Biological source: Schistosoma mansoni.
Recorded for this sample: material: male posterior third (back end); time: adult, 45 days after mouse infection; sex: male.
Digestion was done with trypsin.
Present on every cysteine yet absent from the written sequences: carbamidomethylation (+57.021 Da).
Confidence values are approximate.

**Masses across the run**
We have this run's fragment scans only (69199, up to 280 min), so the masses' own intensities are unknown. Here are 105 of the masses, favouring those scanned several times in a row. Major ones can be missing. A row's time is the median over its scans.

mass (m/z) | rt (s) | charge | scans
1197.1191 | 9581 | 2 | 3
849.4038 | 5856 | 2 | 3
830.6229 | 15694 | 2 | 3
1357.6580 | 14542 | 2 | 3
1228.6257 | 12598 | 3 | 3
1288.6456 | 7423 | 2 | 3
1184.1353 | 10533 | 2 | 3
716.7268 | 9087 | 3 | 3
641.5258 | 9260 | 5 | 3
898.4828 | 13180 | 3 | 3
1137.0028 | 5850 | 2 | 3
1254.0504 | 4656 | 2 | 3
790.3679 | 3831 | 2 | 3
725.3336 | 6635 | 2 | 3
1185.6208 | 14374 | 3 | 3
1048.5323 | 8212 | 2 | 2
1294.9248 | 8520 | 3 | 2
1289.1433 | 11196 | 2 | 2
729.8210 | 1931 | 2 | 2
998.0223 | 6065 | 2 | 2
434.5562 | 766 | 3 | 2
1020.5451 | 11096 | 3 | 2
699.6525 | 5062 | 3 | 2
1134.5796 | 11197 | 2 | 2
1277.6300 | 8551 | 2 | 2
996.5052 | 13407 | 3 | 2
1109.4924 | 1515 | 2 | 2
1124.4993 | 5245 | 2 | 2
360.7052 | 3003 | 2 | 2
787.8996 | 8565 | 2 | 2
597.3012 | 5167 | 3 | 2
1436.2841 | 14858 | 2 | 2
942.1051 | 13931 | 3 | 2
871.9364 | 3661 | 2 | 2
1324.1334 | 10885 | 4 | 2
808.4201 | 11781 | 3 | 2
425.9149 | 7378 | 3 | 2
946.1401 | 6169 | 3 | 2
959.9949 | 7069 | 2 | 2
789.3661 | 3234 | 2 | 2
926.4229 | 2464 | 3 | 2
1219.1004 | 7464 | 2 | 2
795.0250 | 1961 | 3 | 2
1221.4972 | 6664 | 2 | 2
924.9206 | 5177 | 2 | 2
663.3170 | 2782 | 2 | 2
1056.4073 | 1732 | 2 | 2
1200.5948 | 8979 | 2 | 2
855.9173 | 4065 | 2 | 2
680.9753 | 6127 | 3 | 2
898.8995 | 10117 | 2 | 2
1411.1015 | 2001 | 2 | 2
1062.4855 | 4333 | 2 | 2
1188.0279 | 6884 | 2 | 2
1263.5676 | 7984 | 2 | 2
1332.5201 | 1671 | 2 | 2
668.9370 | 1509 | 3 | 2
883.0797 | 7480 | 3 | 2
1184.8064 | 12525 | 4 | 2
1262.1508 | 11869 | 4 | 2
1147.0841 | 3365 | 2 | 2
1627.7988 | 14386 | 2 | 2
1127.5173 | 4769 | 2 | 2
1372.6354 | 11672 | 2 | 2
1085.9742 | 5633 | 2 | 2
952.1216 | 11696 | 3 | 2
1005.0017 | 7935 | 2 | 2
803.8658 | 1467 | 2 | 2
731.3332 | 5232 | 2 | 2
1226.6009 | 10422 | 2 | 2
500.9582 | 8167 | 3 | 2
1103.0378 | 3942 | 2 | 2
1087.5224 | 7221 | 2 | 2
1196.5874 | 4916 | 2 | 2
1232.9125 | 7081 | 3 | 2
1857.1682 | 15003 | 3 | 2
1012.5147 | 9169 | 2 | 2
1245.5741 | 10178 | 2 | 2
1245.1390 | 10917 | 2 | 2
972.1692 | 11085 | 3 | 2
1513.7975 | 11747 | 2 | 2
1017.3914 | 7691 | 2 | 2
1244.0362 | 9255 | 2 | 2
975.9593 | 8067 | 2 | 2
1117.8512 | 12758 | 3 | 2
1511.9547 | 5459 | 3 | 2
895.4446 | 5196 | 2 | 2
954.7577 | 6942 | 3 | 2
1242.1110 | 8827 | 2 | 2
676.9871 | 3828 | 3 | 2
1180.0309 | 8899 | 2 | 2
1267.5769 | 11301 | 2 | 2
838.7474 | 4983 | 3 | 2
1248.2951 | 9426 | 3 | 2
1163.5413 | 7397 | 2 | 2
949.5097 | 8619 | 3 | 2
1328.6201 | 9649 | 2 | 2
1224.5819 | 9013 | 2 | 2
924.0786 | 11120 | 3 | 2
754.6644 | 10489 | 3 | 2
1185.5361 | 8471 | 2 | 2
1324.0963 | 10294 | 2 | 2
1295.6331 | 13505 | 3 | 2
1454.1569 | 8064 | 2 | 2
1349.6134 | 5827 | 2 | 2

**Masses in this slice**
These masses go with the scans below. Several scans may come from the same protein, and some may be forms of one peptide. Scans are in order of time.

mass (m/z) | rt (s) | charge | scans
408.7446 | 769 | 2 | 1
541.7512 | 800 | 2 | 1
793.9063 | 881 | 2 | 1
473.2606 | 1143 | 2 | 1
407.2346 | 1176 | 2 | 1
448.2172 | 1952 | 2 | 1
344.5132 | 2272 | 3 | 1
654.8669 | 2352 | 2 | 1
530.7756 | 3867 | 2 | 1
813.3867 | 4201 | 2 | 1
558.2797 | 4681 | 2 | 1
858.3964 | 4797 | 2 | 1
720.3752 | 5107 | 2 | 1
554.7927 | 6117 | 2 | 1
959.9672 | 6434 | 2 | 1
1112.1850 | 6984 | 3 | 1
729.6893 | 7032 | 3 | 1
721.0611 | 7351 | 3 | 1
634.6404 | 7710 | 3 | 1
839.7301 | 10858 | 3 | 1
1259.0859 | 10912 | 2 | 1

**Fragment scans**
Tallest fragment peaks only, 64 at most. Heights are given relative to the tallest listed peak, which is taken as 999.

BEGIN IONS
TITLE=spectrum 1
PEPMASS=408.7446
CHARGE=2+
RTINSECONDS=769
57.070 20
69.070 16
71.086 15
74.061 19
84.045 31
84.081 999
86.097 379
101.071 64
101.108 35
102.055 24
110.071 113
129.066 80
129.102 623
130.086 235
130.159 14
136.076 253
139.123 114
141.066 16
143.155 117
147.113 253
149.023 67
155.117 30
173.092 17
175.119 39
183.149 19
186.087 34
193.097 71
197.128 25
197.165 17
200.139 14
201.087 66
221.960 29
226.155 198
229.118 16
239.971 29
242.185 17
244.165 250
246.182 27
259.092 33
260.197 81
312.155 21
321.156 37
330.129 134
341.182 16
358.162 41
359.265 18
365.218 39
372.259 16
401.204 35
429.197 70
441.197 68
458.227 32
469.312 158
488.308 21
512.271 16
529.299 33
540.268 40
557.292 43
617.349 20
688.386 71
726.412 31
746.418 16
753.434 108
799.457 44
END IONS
Peptide candidates:
* KAEEVIK (prob. 98%)
Assignments: 84.045 imm. E-18; 84.081 imm. K-17; 86.097 imm. L/I; 101.108 a1; 102.055 imm. E; 129.102 y1-18; 130.086 y1-17; 147.113 y1; 200.139 b2; 242.185 y2-18; 260.197 y2; 312.155 b3-17; 330.129 internal-AEE; 358.162 internal-EEV; 359.265 y3; 429.197 internal-AEEV; 441.197 b4-17; 458.227 b4; 488.308 y4; 529.299 a5; 540.268 b5-17; 557.292 b5; 617.349 y5; 688.386 y6

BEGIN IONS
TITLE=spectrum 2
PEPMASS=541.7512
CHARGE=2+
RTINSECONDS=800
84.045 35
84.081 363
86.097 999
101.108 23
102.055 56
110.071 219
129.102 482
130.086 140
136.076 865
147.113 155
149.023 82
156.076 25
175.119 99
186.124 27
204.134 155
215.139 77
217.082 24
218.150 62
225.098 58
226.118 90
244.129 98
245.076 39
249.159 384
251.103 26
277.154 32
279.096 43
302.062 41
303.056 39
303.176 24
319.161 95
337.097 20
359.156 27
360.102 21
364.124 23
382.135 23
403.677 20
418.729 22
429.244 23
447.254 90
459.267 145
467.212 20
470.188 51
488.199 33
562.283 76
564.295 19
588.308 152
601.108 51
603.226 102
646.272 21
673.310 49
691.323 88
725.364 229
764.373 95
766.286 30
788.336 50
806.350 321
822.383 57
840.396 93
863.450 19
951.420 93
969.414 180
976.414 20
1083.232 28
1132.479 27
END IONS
Peptide candidates:
* LYDEDKDGK (prob. 99%)
Assignments: 84.045 imm. E-18; 84.081 imm. K-17; 86.097 imm. L/I; 101.108 imm. K; 102.055 imm. E; 129.102 y1-18; 130.086 y1-17; 136.076 imm. Y; 147.113 y1; 186.124 y2-18; 204.134 y2; 217.082 internal-DE-28; 244.129 internal-DK; 245.076 internal-DE; 249.159 a2; 251.103 internal-YD-28; 277.154 b2; 279.096 internal-YD; 319.161 y3; 359.156 internal-DKD; 360.102 internal-DED; 403.677 y7^2+; 429.244 y4-18; 447.254 y4; 488.199 internal-DEDK; 562.283 y5; 673.310 y6-18; 691.323 y6; 788.336 y7-18; 806.350 y7; 969.414 y8

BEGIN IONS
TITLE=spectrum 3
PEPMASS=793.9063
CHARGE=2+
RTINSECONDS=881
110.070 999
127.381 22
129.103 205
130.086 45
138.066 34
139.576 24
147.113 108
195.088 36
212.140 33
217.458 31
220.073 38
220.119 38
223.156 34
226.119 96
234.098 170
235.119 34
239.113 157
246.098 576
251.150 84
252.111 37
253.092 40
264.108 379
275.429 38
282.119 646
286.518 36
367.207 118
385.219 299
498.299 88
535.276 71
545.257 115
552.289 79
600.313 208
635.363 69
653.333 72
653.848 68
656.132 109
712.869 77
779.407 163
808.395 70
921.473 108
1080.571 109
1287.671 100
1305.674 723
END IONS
Peptide candidates:
* GSHPQTTVGSHLHTK (prob. 99%)
Assignments: 110.070 imm. H; 129.103 y1-18; 130.086 y1-17; 147.113 y1; 223.156 internal-HL-28; 226.119 internal-PQ; 235.119 internal-HP; 239.113 internal-HT; 251.150 internal-HL; 264.108 b3-18; 282.119 b3; 367.207 y3-18; 385.219 y3; 498.299 y4; 545.257 b11^2+; 635.363 y5; 712.869 y13-18^2+; 779.407 y7; 808.395 b8; 1080.571 y10; 1287.671 y12-18; 1305.674 y12

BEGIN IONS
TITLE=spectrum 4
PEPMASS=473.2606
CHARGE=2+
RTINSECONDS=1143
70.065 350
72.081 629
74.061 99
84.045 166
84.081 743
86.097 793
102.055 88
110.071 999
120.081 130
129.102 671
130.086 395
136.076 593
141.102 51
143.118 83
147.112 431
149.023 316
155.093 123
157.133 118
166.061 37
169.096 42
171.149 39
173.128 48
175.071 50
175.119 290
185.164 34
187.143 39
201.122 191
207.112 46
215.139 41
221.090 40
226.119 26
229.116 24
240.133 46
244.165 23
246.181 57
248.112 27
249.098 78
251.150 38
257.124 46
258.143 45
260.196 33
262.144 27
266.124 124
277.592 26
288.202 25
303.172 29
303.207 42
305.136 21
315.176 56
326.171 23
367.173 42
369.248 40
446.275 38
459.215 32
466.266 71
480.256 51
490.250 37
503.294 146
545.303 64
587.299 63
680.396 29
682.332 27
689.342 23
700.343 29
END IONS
Peptide candidates:
* HQTIYGVK (prob. 99%)
Assignments: 72.081 imm. V; 74.061 imm. T; 84.045 imm. Q-17; 84.081 imm. K-17; 86.097 imm. L/I; 110.071 imm. H; 129.102 y1-18; 130.086 y1-17; 136.076 imm. Y; 147.112 y1; 187.143 internal-TI-28; 215.139 internal-TI; 221.090 internal-YG; 246.181 y2; 248.112 b2-18; 249.098 b2-17; 266.124 b2; 303.207 y3; 367.173 b3; 466.266 y4; 480.256 b4; 680.396 y6; 682.332 b6-18; 700.343 b6

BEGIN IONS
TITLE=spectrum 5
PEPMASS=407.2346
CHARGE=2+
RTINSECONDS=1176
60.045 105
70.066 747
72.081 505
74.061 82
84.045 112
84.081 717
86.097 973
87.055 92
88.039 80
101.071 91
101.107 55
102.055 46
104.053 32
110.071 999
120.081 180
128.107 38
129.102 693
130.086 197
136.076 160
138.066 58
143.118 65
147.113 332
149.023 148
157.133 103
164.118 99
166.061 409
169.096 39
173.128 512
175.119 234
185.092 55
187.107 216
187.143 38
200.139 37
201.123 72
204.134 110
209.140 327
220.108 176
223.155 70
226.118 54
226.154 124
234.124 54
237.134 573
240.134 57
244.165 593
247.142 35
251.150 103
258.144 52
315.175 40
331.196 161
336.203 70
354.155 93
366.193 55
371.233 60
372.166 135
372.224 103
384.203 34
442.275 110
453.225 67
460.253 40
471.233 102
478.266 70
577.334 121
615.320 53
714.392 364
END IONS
Peptide candidates:
* VHVFSPK (prob. 99%)
Assignments: 60.045 imm. S; 70.066 imm. P; 72.081 imm. V; 84.081 imm. K-17; 101.107 imm. K; 110.071 imm. H; 120.081 imm. F; 129.102 y1-18; 130.086 y1-17; 147.113 y1; 185.092 internal-SP; 209.140 a2; 226.154 y2-18; 237.134 b2; 244.165 y2; 247.142 internal-VF; 331.196 y3; 336.203 b3; 384.203 internal-HVF; 460.253 y4-18; 471.233 internal-HVFS; 478.266 y4; 577.334 y5; 714.392 y6

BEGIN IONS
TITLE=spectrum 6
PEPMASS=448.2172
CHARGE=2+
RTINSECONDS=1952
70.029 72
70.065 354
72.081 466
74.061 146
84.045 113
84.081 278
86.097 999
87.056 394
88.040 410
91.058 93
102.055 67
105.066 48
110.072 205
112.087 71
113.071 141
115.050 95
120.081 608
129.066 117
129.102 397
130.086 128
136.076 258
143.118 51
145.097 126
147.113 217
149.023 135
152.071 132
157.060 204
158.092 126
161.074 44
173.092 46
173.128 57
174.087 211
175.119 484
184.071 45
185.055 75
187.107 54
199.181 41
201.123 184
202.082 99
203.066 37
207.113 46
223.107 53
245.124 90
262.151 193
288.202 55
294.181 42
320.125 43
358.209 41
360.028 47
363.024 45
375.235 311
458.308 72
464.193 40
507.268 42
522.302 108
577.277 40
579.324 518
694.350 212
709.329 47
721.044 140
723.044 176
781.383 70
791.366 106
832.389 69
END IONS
Peptide candidates:
* NSDGFLSR (prob. 99%)
Assignments: 86.097 imm. L/I; 87.056 a1; 88.040 imm. D; 112.087 imm. R-17; 120.081 imm. F; 158.092 y1-17; 173.128 internal-LS-28; 174.087 a2; 175.119 y1; 184.071 b2-18; 185.055 b2-17; 201.123 internal-LS; 202.082 b2; 203.066 internal-SD; 245.124 y2-17; 262.151 y2; 320.125 internal-DGF; 358.209 y3-17; 375.235 y3; 522.302 y4; 579.324 y5; 694.350 y6; 781.383 y7

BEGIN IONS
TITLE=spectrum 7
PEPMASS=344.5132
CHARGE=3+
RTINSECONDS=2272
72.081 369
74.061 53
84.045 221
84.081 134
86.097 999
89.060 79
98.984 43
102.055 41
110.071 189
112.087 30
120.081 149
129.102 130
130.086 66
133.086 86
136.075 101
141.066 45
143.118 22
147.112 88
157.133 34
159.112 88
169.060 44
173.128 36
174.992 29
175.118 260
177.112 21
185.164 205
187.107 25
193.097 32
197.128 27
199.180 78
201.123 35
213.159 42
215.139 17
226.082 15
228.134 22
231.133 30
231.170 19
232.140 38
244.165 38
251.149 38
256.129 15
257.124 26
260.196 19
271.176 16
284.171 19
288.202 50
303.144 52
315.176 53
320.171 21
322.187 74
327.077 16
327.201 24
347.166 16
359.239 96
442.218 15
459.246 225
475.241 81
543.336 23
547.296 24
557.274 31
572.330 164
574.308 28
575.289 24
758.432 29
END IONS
Peptide candidates:
* EGSSVLHFR (prob. 99%)
Assignments: 72.081 imm. V; 84.045 imm. E-18; 86.097 imm. L/I; 102.055 a1; 110.071 imm. H; 112.087 imm. R-17; 120.081 imm. F; 159.112 internal-SV-28; 169.060 b2-18; 175.118 y1; 185.164 internal-VL-28; 187.107 internal-SV; 213.159 internal-VL; 251.149 internal-LH; 322.187 y2; 442.218 y3-17; 459.246 y3; 572.330 y4; 758.432 y6

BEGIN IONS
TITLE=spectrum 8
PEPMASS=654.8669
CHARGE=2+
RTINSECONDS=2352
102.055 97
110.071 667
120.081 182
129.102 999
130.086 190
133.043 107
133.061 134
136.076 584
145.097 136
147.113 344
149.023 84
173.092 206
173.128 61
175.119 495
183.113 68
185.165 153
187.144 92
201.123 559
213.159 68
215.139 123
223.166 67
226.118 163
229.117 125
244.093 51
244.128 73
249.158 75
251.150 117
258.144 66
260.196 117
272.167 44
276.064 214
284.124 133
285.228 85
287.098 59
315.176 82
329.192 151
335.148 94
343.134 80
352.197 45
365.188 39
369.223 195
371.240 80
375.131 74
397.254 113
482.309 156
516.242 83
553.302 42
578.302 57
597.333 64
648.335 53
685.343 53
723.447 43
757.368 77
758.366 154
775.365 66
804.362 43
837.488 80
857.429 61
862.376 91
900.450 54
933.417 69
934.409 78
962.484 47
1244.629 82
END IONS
Peptide candidates:
* DLDKNVQVHLK (prob. 99%)
Assignments: 110.071 imm. H; 129.102 y1-18; 130.086 y1-17; 147.113 y1; 201.123 a2; 229.117 b2; 260.196 y2; 397.254 y3; 685.343 b6; 723.447 y6; 837.488 y7

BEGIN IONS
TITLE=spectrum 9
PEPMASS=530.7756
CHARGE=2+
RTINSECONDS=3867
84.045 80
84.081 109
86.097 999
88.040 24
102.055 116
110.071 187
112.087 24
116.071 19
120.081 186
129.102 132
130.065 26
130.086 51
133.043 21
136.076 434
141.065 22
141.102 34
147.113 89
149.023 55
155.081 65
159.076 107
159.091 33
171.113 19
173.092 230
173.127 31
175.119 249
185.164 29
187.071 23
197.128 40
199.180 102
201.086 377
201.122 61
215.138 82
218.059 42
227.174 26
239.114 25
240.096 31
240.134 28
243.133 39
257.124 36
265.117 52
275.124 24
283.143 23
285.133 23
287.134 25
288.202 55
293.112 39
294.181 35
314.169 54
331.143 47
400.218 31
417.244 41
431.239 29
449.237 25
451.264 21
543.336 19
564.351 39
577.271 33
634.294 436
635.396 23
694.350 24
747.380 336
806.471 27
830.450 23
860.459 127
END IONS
Peptide candidates:
* AEIIGCLER (prob. 99%)
Assignments: 84.045 imm. E-18; 86.097 imm. L/I; 102.055 imm. E; 112.087 imm. R-17; 133.043 imm. C(cam); 171.113 internal-IG; 173.092 a2; 175.119 y1; 199.180 internal-II-28; 201.086 b2; 215.138 internal-EI-28; 218.059 internal-GC; 227.174 internal-II; 243.133 internal-EI; 287.134 y2-17; 314.169 b3; 331.143 internal-IGC; 400.218 y3-17; 417.244 y3; 577.271 y4; 634.294 y5; 747.380 y6; 860.459 y7

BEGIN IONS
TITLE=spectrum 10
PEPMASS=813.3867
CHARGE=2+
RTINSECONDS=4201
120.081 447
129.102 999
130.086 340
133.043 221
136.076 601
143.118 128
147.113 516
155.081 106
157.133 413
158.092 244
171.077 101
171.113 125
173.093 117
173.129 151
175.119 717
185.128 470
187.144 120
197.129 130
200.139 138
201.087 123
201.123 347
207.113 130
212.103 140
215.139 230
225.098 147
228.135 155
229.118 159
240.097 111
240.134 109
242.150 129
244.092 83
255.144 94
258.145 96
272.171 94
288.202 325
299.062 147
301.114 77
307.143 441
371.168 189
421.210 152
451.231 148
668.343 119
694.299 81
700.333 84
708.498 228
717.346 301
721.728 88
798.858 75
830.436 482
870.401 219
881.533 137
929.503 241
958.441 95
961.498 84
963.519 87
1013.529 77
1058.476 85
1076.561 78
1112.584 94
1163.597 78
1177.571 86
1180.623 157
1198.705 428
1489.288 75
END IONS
Peptide candidates:
* AIISM(ox)SHSDFTLCK (prob. 90%)
Assignments: 120.081 imm. F; 129.102 y1-18; 130.086 y1-17; 133.043 imm. C(cam); 147.113 y1; 157.133 a2; 185.128 b2; 307.143 y2; 668.343 y5; 870.401 y7

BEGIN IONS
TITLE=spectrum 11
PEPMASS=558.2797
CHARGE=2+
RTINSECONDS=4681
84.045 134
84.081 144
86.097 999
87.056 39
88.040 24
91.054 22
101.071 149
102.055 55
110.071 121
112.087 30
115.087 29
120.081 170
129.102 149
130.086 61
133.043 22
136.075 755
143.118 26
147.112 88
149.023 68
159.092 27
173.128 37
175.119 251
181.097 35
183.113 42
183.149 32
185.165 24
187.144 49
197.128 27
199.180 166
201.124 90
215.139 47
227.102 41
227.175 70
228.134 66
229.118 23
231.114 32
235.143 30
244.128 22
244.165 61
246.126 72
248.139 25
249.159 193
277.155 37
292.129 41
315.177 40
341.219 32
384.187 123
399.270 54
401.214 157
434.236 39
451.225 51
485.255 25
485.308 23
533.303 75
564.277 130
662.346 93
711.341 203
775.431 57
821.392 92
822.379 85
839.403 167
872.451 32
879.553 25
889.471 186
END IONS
Peptide candidates:
* LYQFYPER (prob. 99%)
Assignments: 84.045 imm. E-18; 86.097 imm. L/I; 101.071 imm. Q; 102.055 imm. E; 112.087 imm. R-17; 120.081 imm. F; 136.075 imm. Y; 175.119 y1; 227.102 internal-PE; 249.159 a2; 277.155 b2; 292.129 internal-YQ; 384.187 y3-17; 401.214 y3; 564.277 y4; 711.341 y5; 821.392 y6-18; 822.379 y6-17; 839.403 y6
Likely also present: ILNLEVTGTR, 2+, precursor 558.33. Ions: 227.175 b2; 341.219 b3; 434.236 y4; 533.303 y5; 662.346 y6; 775.431 y7; 889.471 y8

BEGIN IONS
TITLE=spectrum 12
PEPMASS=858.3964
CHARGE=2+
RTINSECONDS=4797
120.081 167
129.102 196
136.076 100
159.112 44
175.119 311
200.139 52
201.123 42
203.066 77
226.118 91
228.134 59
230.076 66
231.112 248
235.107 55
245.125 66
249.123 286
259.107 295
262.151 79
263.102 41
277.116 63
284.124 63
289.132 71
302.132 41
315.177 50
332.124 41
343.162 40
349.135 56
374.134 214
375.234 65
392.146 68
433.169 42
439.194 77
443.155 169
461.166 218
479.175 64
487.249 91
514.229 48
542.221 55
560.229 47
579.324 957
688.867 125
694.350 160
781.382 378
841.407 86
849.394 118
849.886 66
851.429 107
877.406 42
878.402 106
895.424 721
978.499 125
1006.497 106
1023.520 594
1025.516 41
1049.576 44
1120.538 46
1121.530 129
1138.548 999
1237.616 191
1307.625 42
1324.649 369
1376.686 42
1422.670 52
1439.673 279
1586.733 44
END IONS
Compared with scan 6, this peptide measures about 820.36 Da heavier. Shared peaks include that scan's y1, y2, y3, y5, y6 and y7.
Peptide candidates:
* EFDSVDKNSDGFLSR (prob. 99%)
Assignments: 120.081 imm. F; 175.119 y1; 201.123 internal-LS; 203.066 internal-DS; 235.107 internal-FD-28; 245.125 y2-17; 249.123 a2; 259.107 b2-18; 262.151 y2; 263.102 internal-FD; 277.116 b2; 284.124 internal-DSV-18; 302.132 internal-DSV; 374.134 b3-18; 375.234 y3; 392.146 b3; 461.166 b4-18; 479.175 b4; 560.229 b5-18; 579.324 y5; 694.350 y6; 781.382 y7; 849.394 p-18^2+; 849.886 p-17^2+; 877.406 y8-18; 878.402 y8-17; 895.424 y8; 1006.497 y9-17; 1023.520 y9; 1120.538 y10-18; 1121.530 y10-17; 1138.548 y10; 1237.616 y11; 1307.625 y12-17; 1324.649 y12; 1439.673 y13; 1586.733 y14

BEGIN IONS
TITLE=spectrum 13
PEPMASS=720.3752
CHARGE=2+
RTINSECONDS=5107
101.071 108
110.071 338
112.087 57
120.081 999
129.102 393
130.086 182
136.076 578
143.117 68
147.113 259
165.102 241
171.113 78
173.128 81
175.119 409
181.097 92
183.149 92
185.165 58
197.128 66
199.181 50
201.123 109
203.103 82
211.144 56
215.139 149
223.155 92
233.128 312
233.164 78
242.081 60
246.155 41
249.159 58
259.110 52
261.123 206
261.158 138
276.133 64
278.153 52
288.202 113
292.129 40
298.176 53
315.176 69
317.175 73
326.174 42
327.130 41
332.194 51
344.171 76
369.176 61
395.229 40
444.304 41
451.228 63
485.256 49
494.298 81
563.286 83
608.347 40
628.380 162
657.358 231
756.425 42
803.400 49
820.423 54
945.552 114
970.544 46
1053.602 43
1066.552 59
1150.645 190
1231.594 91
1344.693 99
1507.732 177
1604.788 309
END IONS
Peptide candidates:
* IPYSNASVYLANK (prob. 90%)
Assignments: 129.102 y1-18; 130.086 y1-17; 136.076 imm. Y; 147.113 y1; 183.149 a2; 211.144 b2; 261.158 y2; 332.194 y3; 608.347 y5; 1066.552 y10

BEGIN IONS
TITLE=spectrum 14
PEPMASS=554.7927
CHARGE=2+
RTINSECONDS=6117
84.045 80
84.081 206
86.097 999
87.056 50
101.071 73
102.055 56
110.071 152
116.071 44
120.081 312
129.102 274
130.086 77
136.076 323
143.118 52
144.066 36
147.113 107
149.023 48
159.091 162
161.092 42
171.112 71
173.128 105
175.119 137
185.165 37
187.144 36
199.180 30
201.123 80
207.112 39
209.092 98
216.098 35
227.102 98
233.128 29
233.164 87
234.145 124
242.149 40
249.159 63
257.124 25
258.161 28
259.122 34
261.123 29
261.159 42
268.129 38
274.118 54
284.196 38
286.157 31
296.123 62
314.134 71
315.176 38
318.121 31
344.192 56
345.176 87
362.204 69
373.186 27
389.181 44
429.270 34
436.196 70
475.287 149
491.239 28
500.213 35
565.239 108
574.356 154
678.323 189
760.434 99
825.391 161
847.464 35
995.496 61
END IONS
Peptide candidates:
* LGLFLETCR (prob. 99%)
Assignments: 84.045 imm. E-18; 86.097 imm. L/I; 102.055 imm. E; 120.081 imm. F; 143.118 a2; 171.112 b2; 175.119 y1; 274.118 y4-18^2+; 284.196 b3; 318.121 y2-17; 436.196 y3; 565.239 y4; 678.323 y5; 825.391 y6; 995.496 y8

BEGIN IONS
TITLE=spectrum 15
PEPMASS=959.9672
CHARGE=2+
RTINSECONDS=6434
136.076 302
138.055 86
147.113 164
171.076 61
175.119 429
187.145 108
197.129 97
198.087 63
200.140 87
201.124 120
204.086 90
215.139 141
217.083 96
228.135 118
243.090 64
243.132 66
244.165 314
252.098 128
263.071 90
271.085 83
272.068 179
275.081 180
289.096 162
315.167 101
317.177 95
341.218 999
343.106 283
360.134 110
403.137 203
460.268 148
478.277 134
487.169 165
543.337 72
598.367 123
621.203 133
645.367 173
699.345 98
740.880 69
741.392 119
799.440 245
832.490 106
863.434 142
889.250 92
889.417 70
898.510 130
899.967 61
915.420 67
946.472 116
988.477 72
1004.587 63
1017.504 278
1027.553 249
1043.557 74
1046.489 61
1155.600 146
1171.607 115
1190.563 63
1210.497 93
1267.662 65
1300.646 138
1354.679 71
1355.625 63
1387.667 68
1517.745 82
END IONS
Peptide candidates:
* ITSETSEQSTSFGILYR (prob. 90%)
Assignments: 136.076 imm. Y; 175.119 y1; 187.145 a2; 197.129 b2-18; 215.139 b2; 1043.557 y9; 1171.607 y10; 1300.646 y11; 1387.667 y12
Likely also present: QCAYDFESNIIVHPPK, 2+, precursor 959.46. Ions: 147.113 y1; 244.165 y2; 289.096 b2; 341.218 y3; 360.134 b3; 478.277 y4; 1004.587 y9

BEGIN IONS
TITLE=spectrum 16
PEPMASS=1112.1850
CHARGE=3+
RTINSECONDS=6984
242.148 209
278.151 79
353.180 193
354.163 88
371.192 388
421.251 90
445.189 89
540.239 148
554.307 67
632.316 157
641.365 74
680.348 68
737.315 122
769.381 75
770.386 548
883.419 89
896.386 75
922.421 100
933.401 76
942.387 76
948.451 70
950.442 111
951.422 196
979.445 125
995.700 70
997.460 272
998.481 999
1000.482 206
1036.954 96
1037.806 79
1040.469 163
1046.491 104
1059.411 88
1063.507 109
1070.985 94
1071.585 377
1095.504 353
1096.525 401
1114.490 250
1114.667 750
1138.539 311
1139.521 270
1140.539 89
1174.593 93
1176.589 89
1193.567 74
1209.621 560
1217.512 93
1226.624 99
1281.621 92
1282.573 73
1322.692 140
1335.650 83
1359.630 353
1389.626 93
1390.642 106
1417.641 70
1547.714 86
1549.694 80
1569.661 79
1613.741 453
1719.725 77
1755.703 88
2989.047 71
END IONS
Peptide candidates:
* QLEWSETTDDADHDQQLILVNNHEENIK (prob. 90%)
Assignments: 242.148 b2; 353.180 b3-18; 354.163 b3-17; 371.192 b3; 540.239 b4-17; 632.316 y5; 769.381 y6; 883.419 y7; 979.445 y8-18; 997.460 y8; 1096.525 y9; 1209.621 y10; 1281.621 y22^2+; 1322.692 y11; 1389.626 y24^2+

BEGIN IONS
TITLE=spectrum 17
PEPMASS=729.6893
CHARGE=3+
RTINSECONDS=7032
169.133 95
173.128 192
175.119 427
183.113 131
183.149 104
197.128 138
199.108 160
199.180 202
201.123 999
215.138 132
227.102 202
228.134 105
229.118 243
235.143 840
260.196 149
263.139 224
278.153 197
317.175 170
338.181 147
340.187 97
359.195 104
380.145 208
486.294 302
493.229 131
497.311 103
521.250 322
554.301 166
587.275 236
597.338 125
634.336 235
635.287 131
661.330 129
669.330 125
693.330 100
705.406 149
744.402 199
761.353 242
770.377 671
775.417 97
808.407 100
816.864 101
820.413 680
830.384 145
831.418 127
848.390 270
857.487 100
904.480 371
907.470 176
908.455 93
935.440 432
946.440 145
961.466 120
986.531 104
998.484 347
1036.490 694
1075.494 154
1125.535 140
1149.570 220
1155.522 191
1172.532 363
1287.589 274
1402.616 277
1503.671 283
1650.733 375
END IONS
Peptide candidates:
* ERVNFDSITSMSDAFRPSK (prob. 90%)
Assignments: 235.143 y4-18^2+; 661.330 y12-18^2+; 705.406 y6; 761.353 b6; 830.384 b7-18; 848.390 b7; 907.470 y8; 961.466 b8; 1125.535 y10; 1149.570 b10
Likely also present: KYGVVLDEIPEDTDEPELK, 3+, precursor 730.37. Ions: 260.196 y2; 486.294 y4; 904.480 b8; 946.440 y8; 1172.532 y10

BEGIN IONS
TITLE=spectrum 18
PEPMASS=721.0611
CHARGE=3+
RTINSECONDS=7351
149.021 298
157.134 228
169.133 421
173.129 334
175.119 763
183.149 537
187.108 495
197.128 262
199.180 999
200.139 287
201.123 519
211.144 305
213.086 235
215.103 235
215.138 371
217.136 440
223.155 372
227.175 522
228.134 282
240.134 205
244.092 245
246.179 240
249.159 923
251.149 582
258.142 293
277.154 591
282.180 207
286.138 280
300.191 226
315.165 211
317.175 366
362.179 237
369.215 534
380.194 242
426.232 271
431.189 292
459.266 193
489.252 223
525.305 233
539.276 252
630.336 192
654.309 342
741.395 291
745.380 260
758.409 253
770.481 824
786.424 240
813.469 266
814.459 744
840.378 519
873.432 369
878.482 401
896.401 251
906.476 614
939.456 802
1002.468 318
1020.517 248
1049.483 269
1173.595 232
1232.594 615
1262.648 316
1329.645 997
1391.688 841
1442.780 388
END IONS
Peptide candidates:
* YLIHLEHLNEEPLSQVVK (prob. 90%)
Assignments: 173.129 y3^2+; 246.179 y2; 249.159 a2; 277.154 b2; 770.481 y7; 878.482 a7; 906.476 b7; 1262.648 b10; 1391.688 b11

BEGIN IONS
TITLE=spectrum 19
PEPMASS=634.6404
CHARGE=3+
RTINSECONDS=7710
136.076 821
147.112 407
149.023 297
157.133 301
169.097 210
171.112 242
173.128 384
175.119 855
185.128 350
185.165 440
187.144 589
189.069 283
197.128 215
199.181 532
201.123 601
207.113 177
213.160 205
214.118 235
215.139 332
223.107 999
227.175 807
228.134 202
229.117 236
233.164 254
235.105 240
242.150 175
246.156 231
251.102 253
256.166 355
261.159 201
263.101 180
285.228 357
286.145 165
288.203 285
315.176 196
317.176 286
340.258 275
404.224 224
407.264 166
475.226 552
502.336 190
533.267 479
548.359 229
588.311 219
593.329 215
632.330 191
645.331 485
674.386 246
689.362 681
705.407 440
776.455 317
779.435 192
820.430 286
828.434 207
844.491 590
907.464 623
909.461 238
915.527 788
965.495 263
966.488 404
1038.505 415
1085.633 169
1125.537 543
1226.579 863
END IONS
Relative to scan 17, this peptide measures about 285.15 Da lighter. Shared peaks include that scan's y6, y8 and y10.
Peptide candidates:
* VNFDSITSMSDAFRPSK (prob. 99%)
Assignments: 147.112 y1; 214.118 b2; 705.407 y6; 820.430 y7; 907.464 y8; 1038.505 y9; 1125.537 y10; 1226.579 y11

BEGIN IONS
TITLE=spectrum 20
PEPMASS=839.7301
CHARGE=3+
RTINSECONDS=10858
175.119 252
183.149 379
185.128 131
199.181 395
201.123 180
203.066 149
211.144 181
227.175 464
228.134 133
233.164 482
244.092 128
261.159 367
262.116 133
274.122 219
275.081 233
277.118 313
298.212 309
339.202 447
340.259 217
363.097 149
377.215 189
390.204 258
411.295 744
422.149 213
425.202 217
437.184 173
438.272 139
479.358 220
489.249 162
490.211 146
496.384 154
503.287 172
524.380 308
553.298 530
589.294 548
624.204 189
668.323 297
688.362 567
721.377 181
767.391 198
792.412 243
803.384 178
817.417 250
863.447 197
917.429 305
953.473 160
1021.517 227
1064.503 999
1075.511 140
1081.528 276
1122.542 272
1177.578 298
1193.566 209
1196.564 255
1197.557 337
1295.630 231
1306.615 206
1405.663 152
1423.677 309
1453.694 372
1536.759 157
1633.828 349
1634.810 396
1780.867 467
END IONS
Peptide candidates:
* SDCNFIFPIQVDQWVDKYDK (prob. 99%)
Assignments: 203.066 b2; 339.202 internal-PIQ; 363.097 b3; 422.149 internal-CNF; 425.202 y3; 438.272 internal-PIQV; 553.298 y4; 624.204 b5; 668.323 y5; 767.391 y6; 817.417 y13^2+; 953.473 y7; 1064.503 y8-17; 1081.528 y8; 1196.564 y9; 1197.557 y9 iso1; 1295.630 y10; 1405.663 y11-18; 1423.677 y11; 1536.759 y12; 1633.828 y13; 1780.867 y14

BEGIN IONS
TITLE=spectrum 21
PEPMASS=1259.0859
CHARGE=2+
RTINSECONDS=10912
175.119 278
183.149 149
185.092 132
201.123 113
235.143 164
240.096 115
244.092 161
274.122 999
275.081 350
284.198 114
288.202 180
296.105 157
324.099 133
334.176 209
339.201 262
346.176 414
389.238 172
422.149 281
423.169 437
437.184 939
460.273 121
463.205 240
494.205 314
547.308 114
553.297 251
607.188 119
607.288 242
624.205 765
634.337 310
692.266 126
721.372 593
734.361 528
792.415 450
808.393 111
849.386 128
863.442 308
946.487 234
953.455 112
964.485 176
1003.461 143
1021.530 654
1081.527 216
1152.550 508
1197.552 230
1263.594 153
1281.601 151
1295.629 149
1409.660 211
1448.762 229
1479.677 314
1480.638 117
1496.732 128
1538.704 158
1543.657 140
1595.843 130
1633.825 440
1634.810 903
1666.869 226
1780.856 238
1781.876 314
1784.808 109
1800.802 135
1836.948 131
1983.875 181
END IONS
Same neutral mass as scan 20, at another charge. The peaks in common include scan 20's b5, y4, y7, y8, y10, y13 and y14.
Peptide candidates:
* SDCNFIFPIQVDQWVDKYDK (prob. 90%)
Assignments: 553.297 y4; 607.188 b5-17; 624.205 b5; 808.393 y13-18^2+; 953.455 y7; 1081.527 y8; 1295.629 y10; 1633.825 y13; 1780.856 y14

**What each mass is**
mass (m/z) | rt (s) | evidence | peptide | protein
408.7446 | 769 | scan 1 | KAEEVIK | 16 kDa calcium-binding protein (A0A5K4F4R6)
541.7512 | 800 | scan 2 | LYDEDKDGK | 16 kDa calcium-binding protein (A0A5K4F4R6)
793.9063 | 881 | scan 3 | GSHPQTTVGSHLHTK | Putative growth factor receptor-bound protein (G4VQT2)
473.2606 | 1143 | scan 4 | HQTIYGVK | Putative growth factor receptor-bound protein (G4VQT2)
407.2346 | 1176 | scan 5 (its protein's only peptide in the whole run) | VHVFSPK | Single-stranded DNA-binding protein (A0A3Q0KDA2) (rests on one peptide)
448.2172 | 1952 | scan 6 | NSDGFLSR | 16 kDa calcium-binding protein (A0A5K4F4R6)
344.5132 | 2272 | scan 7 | EGSSVLHFR | Putative growth factor receptor-bound protein (G4VQT2)
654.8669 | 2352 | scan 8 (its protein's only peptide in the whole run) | DLDKNVQVHLK | Putative bax inhibitor (A0A3Q0KF54) (rests on one peptide)
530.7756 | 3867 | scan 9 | AEIIGCLER | 16 kDa calcium-binding protein (A0A5K4F4R6)
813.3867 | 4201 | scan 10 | AIISM(ox)SHSDFTLCK | Eukaryotic translation initiation factor 3 subunit K (G4LUZ0)
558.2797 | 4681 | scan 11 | LYQFYPER | Eukaryotic translation initiation factor 3 subunit K (G4LUZ0)
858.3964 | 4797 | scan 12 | EFDSVDKNSDGFLSR | 16 kDa calcium-binding protein (A0A5K4F4R6)
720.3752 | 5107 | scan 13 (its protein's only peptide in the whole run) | IPYSNASVYLANK | H/ACA ribonucleoprotein complex subunit (A0A5K4FA87) (rests on one peptide)
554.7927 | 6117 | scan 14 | LGLFLETCR | Eukaryotic translation initiation factor 3 subunit K (G4LUZ0)
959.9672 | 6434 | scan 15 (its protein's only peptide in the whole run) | ITSETSEQSTSFGILYR | DNA-directed RNA polymerase III subunit RPC6 (G4V8N6) (rests on one peptide)
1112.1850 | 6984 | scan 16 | QLEWSETTDDADHDQQLILVNNHEENIK | Eukaryotic translation initiation factor 3 subunit K (G4LUZ0)
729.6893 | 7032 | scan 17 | ERVNFDSITSMSDAFRPSK | Eukaryotic translation initiation factor 3 subunit K (G4LUZ0)
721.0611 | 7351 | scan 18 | YLIHLEHLNEEPLSQVVK | Eukaryotic translation initiation factor 3 subunit K (G4LUZ0)
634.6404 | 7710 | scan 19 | VNFDSITSMSDAFRPSK | Eukaryotic translation initiation factor 3 subunit K (G4LUZ0)
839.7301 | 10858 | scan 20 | SDCNFIFPIQVDQWVDKYDK | 16 kDa calcium-binding protein (A0A5K4F4R6)
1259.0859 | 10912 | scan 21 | SDCNFIFPIQVDQWVDKYDK | 16 kDa calcium-binding protein (A0A5K4F4R6)

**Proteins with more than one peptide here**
- Scans 1, 2, 6, 9, 12, 20 and 21: 6 peptides of 16 kDa calcium-binding protein (A0A5K4F4R6). These scans cover residues 10-33, 40-55 and 105-124 of its 143 residues.
- Scans 3, 4 and 7: 3 peptides of Putative growth factor receptor-bound protein (G4VQT2). These scans cover residues 109-117, 145-152 and 189-203 of its 317 residues.
- Scans 10, 11, 14, 16, 17, 18 and 19: 7 peptides of Eukaryotic translation initiation factor 3 subunit K (G4LUZ0). These scans cover residues 49-56, 69-109, 171-198 and 204-222 of its 242 residues.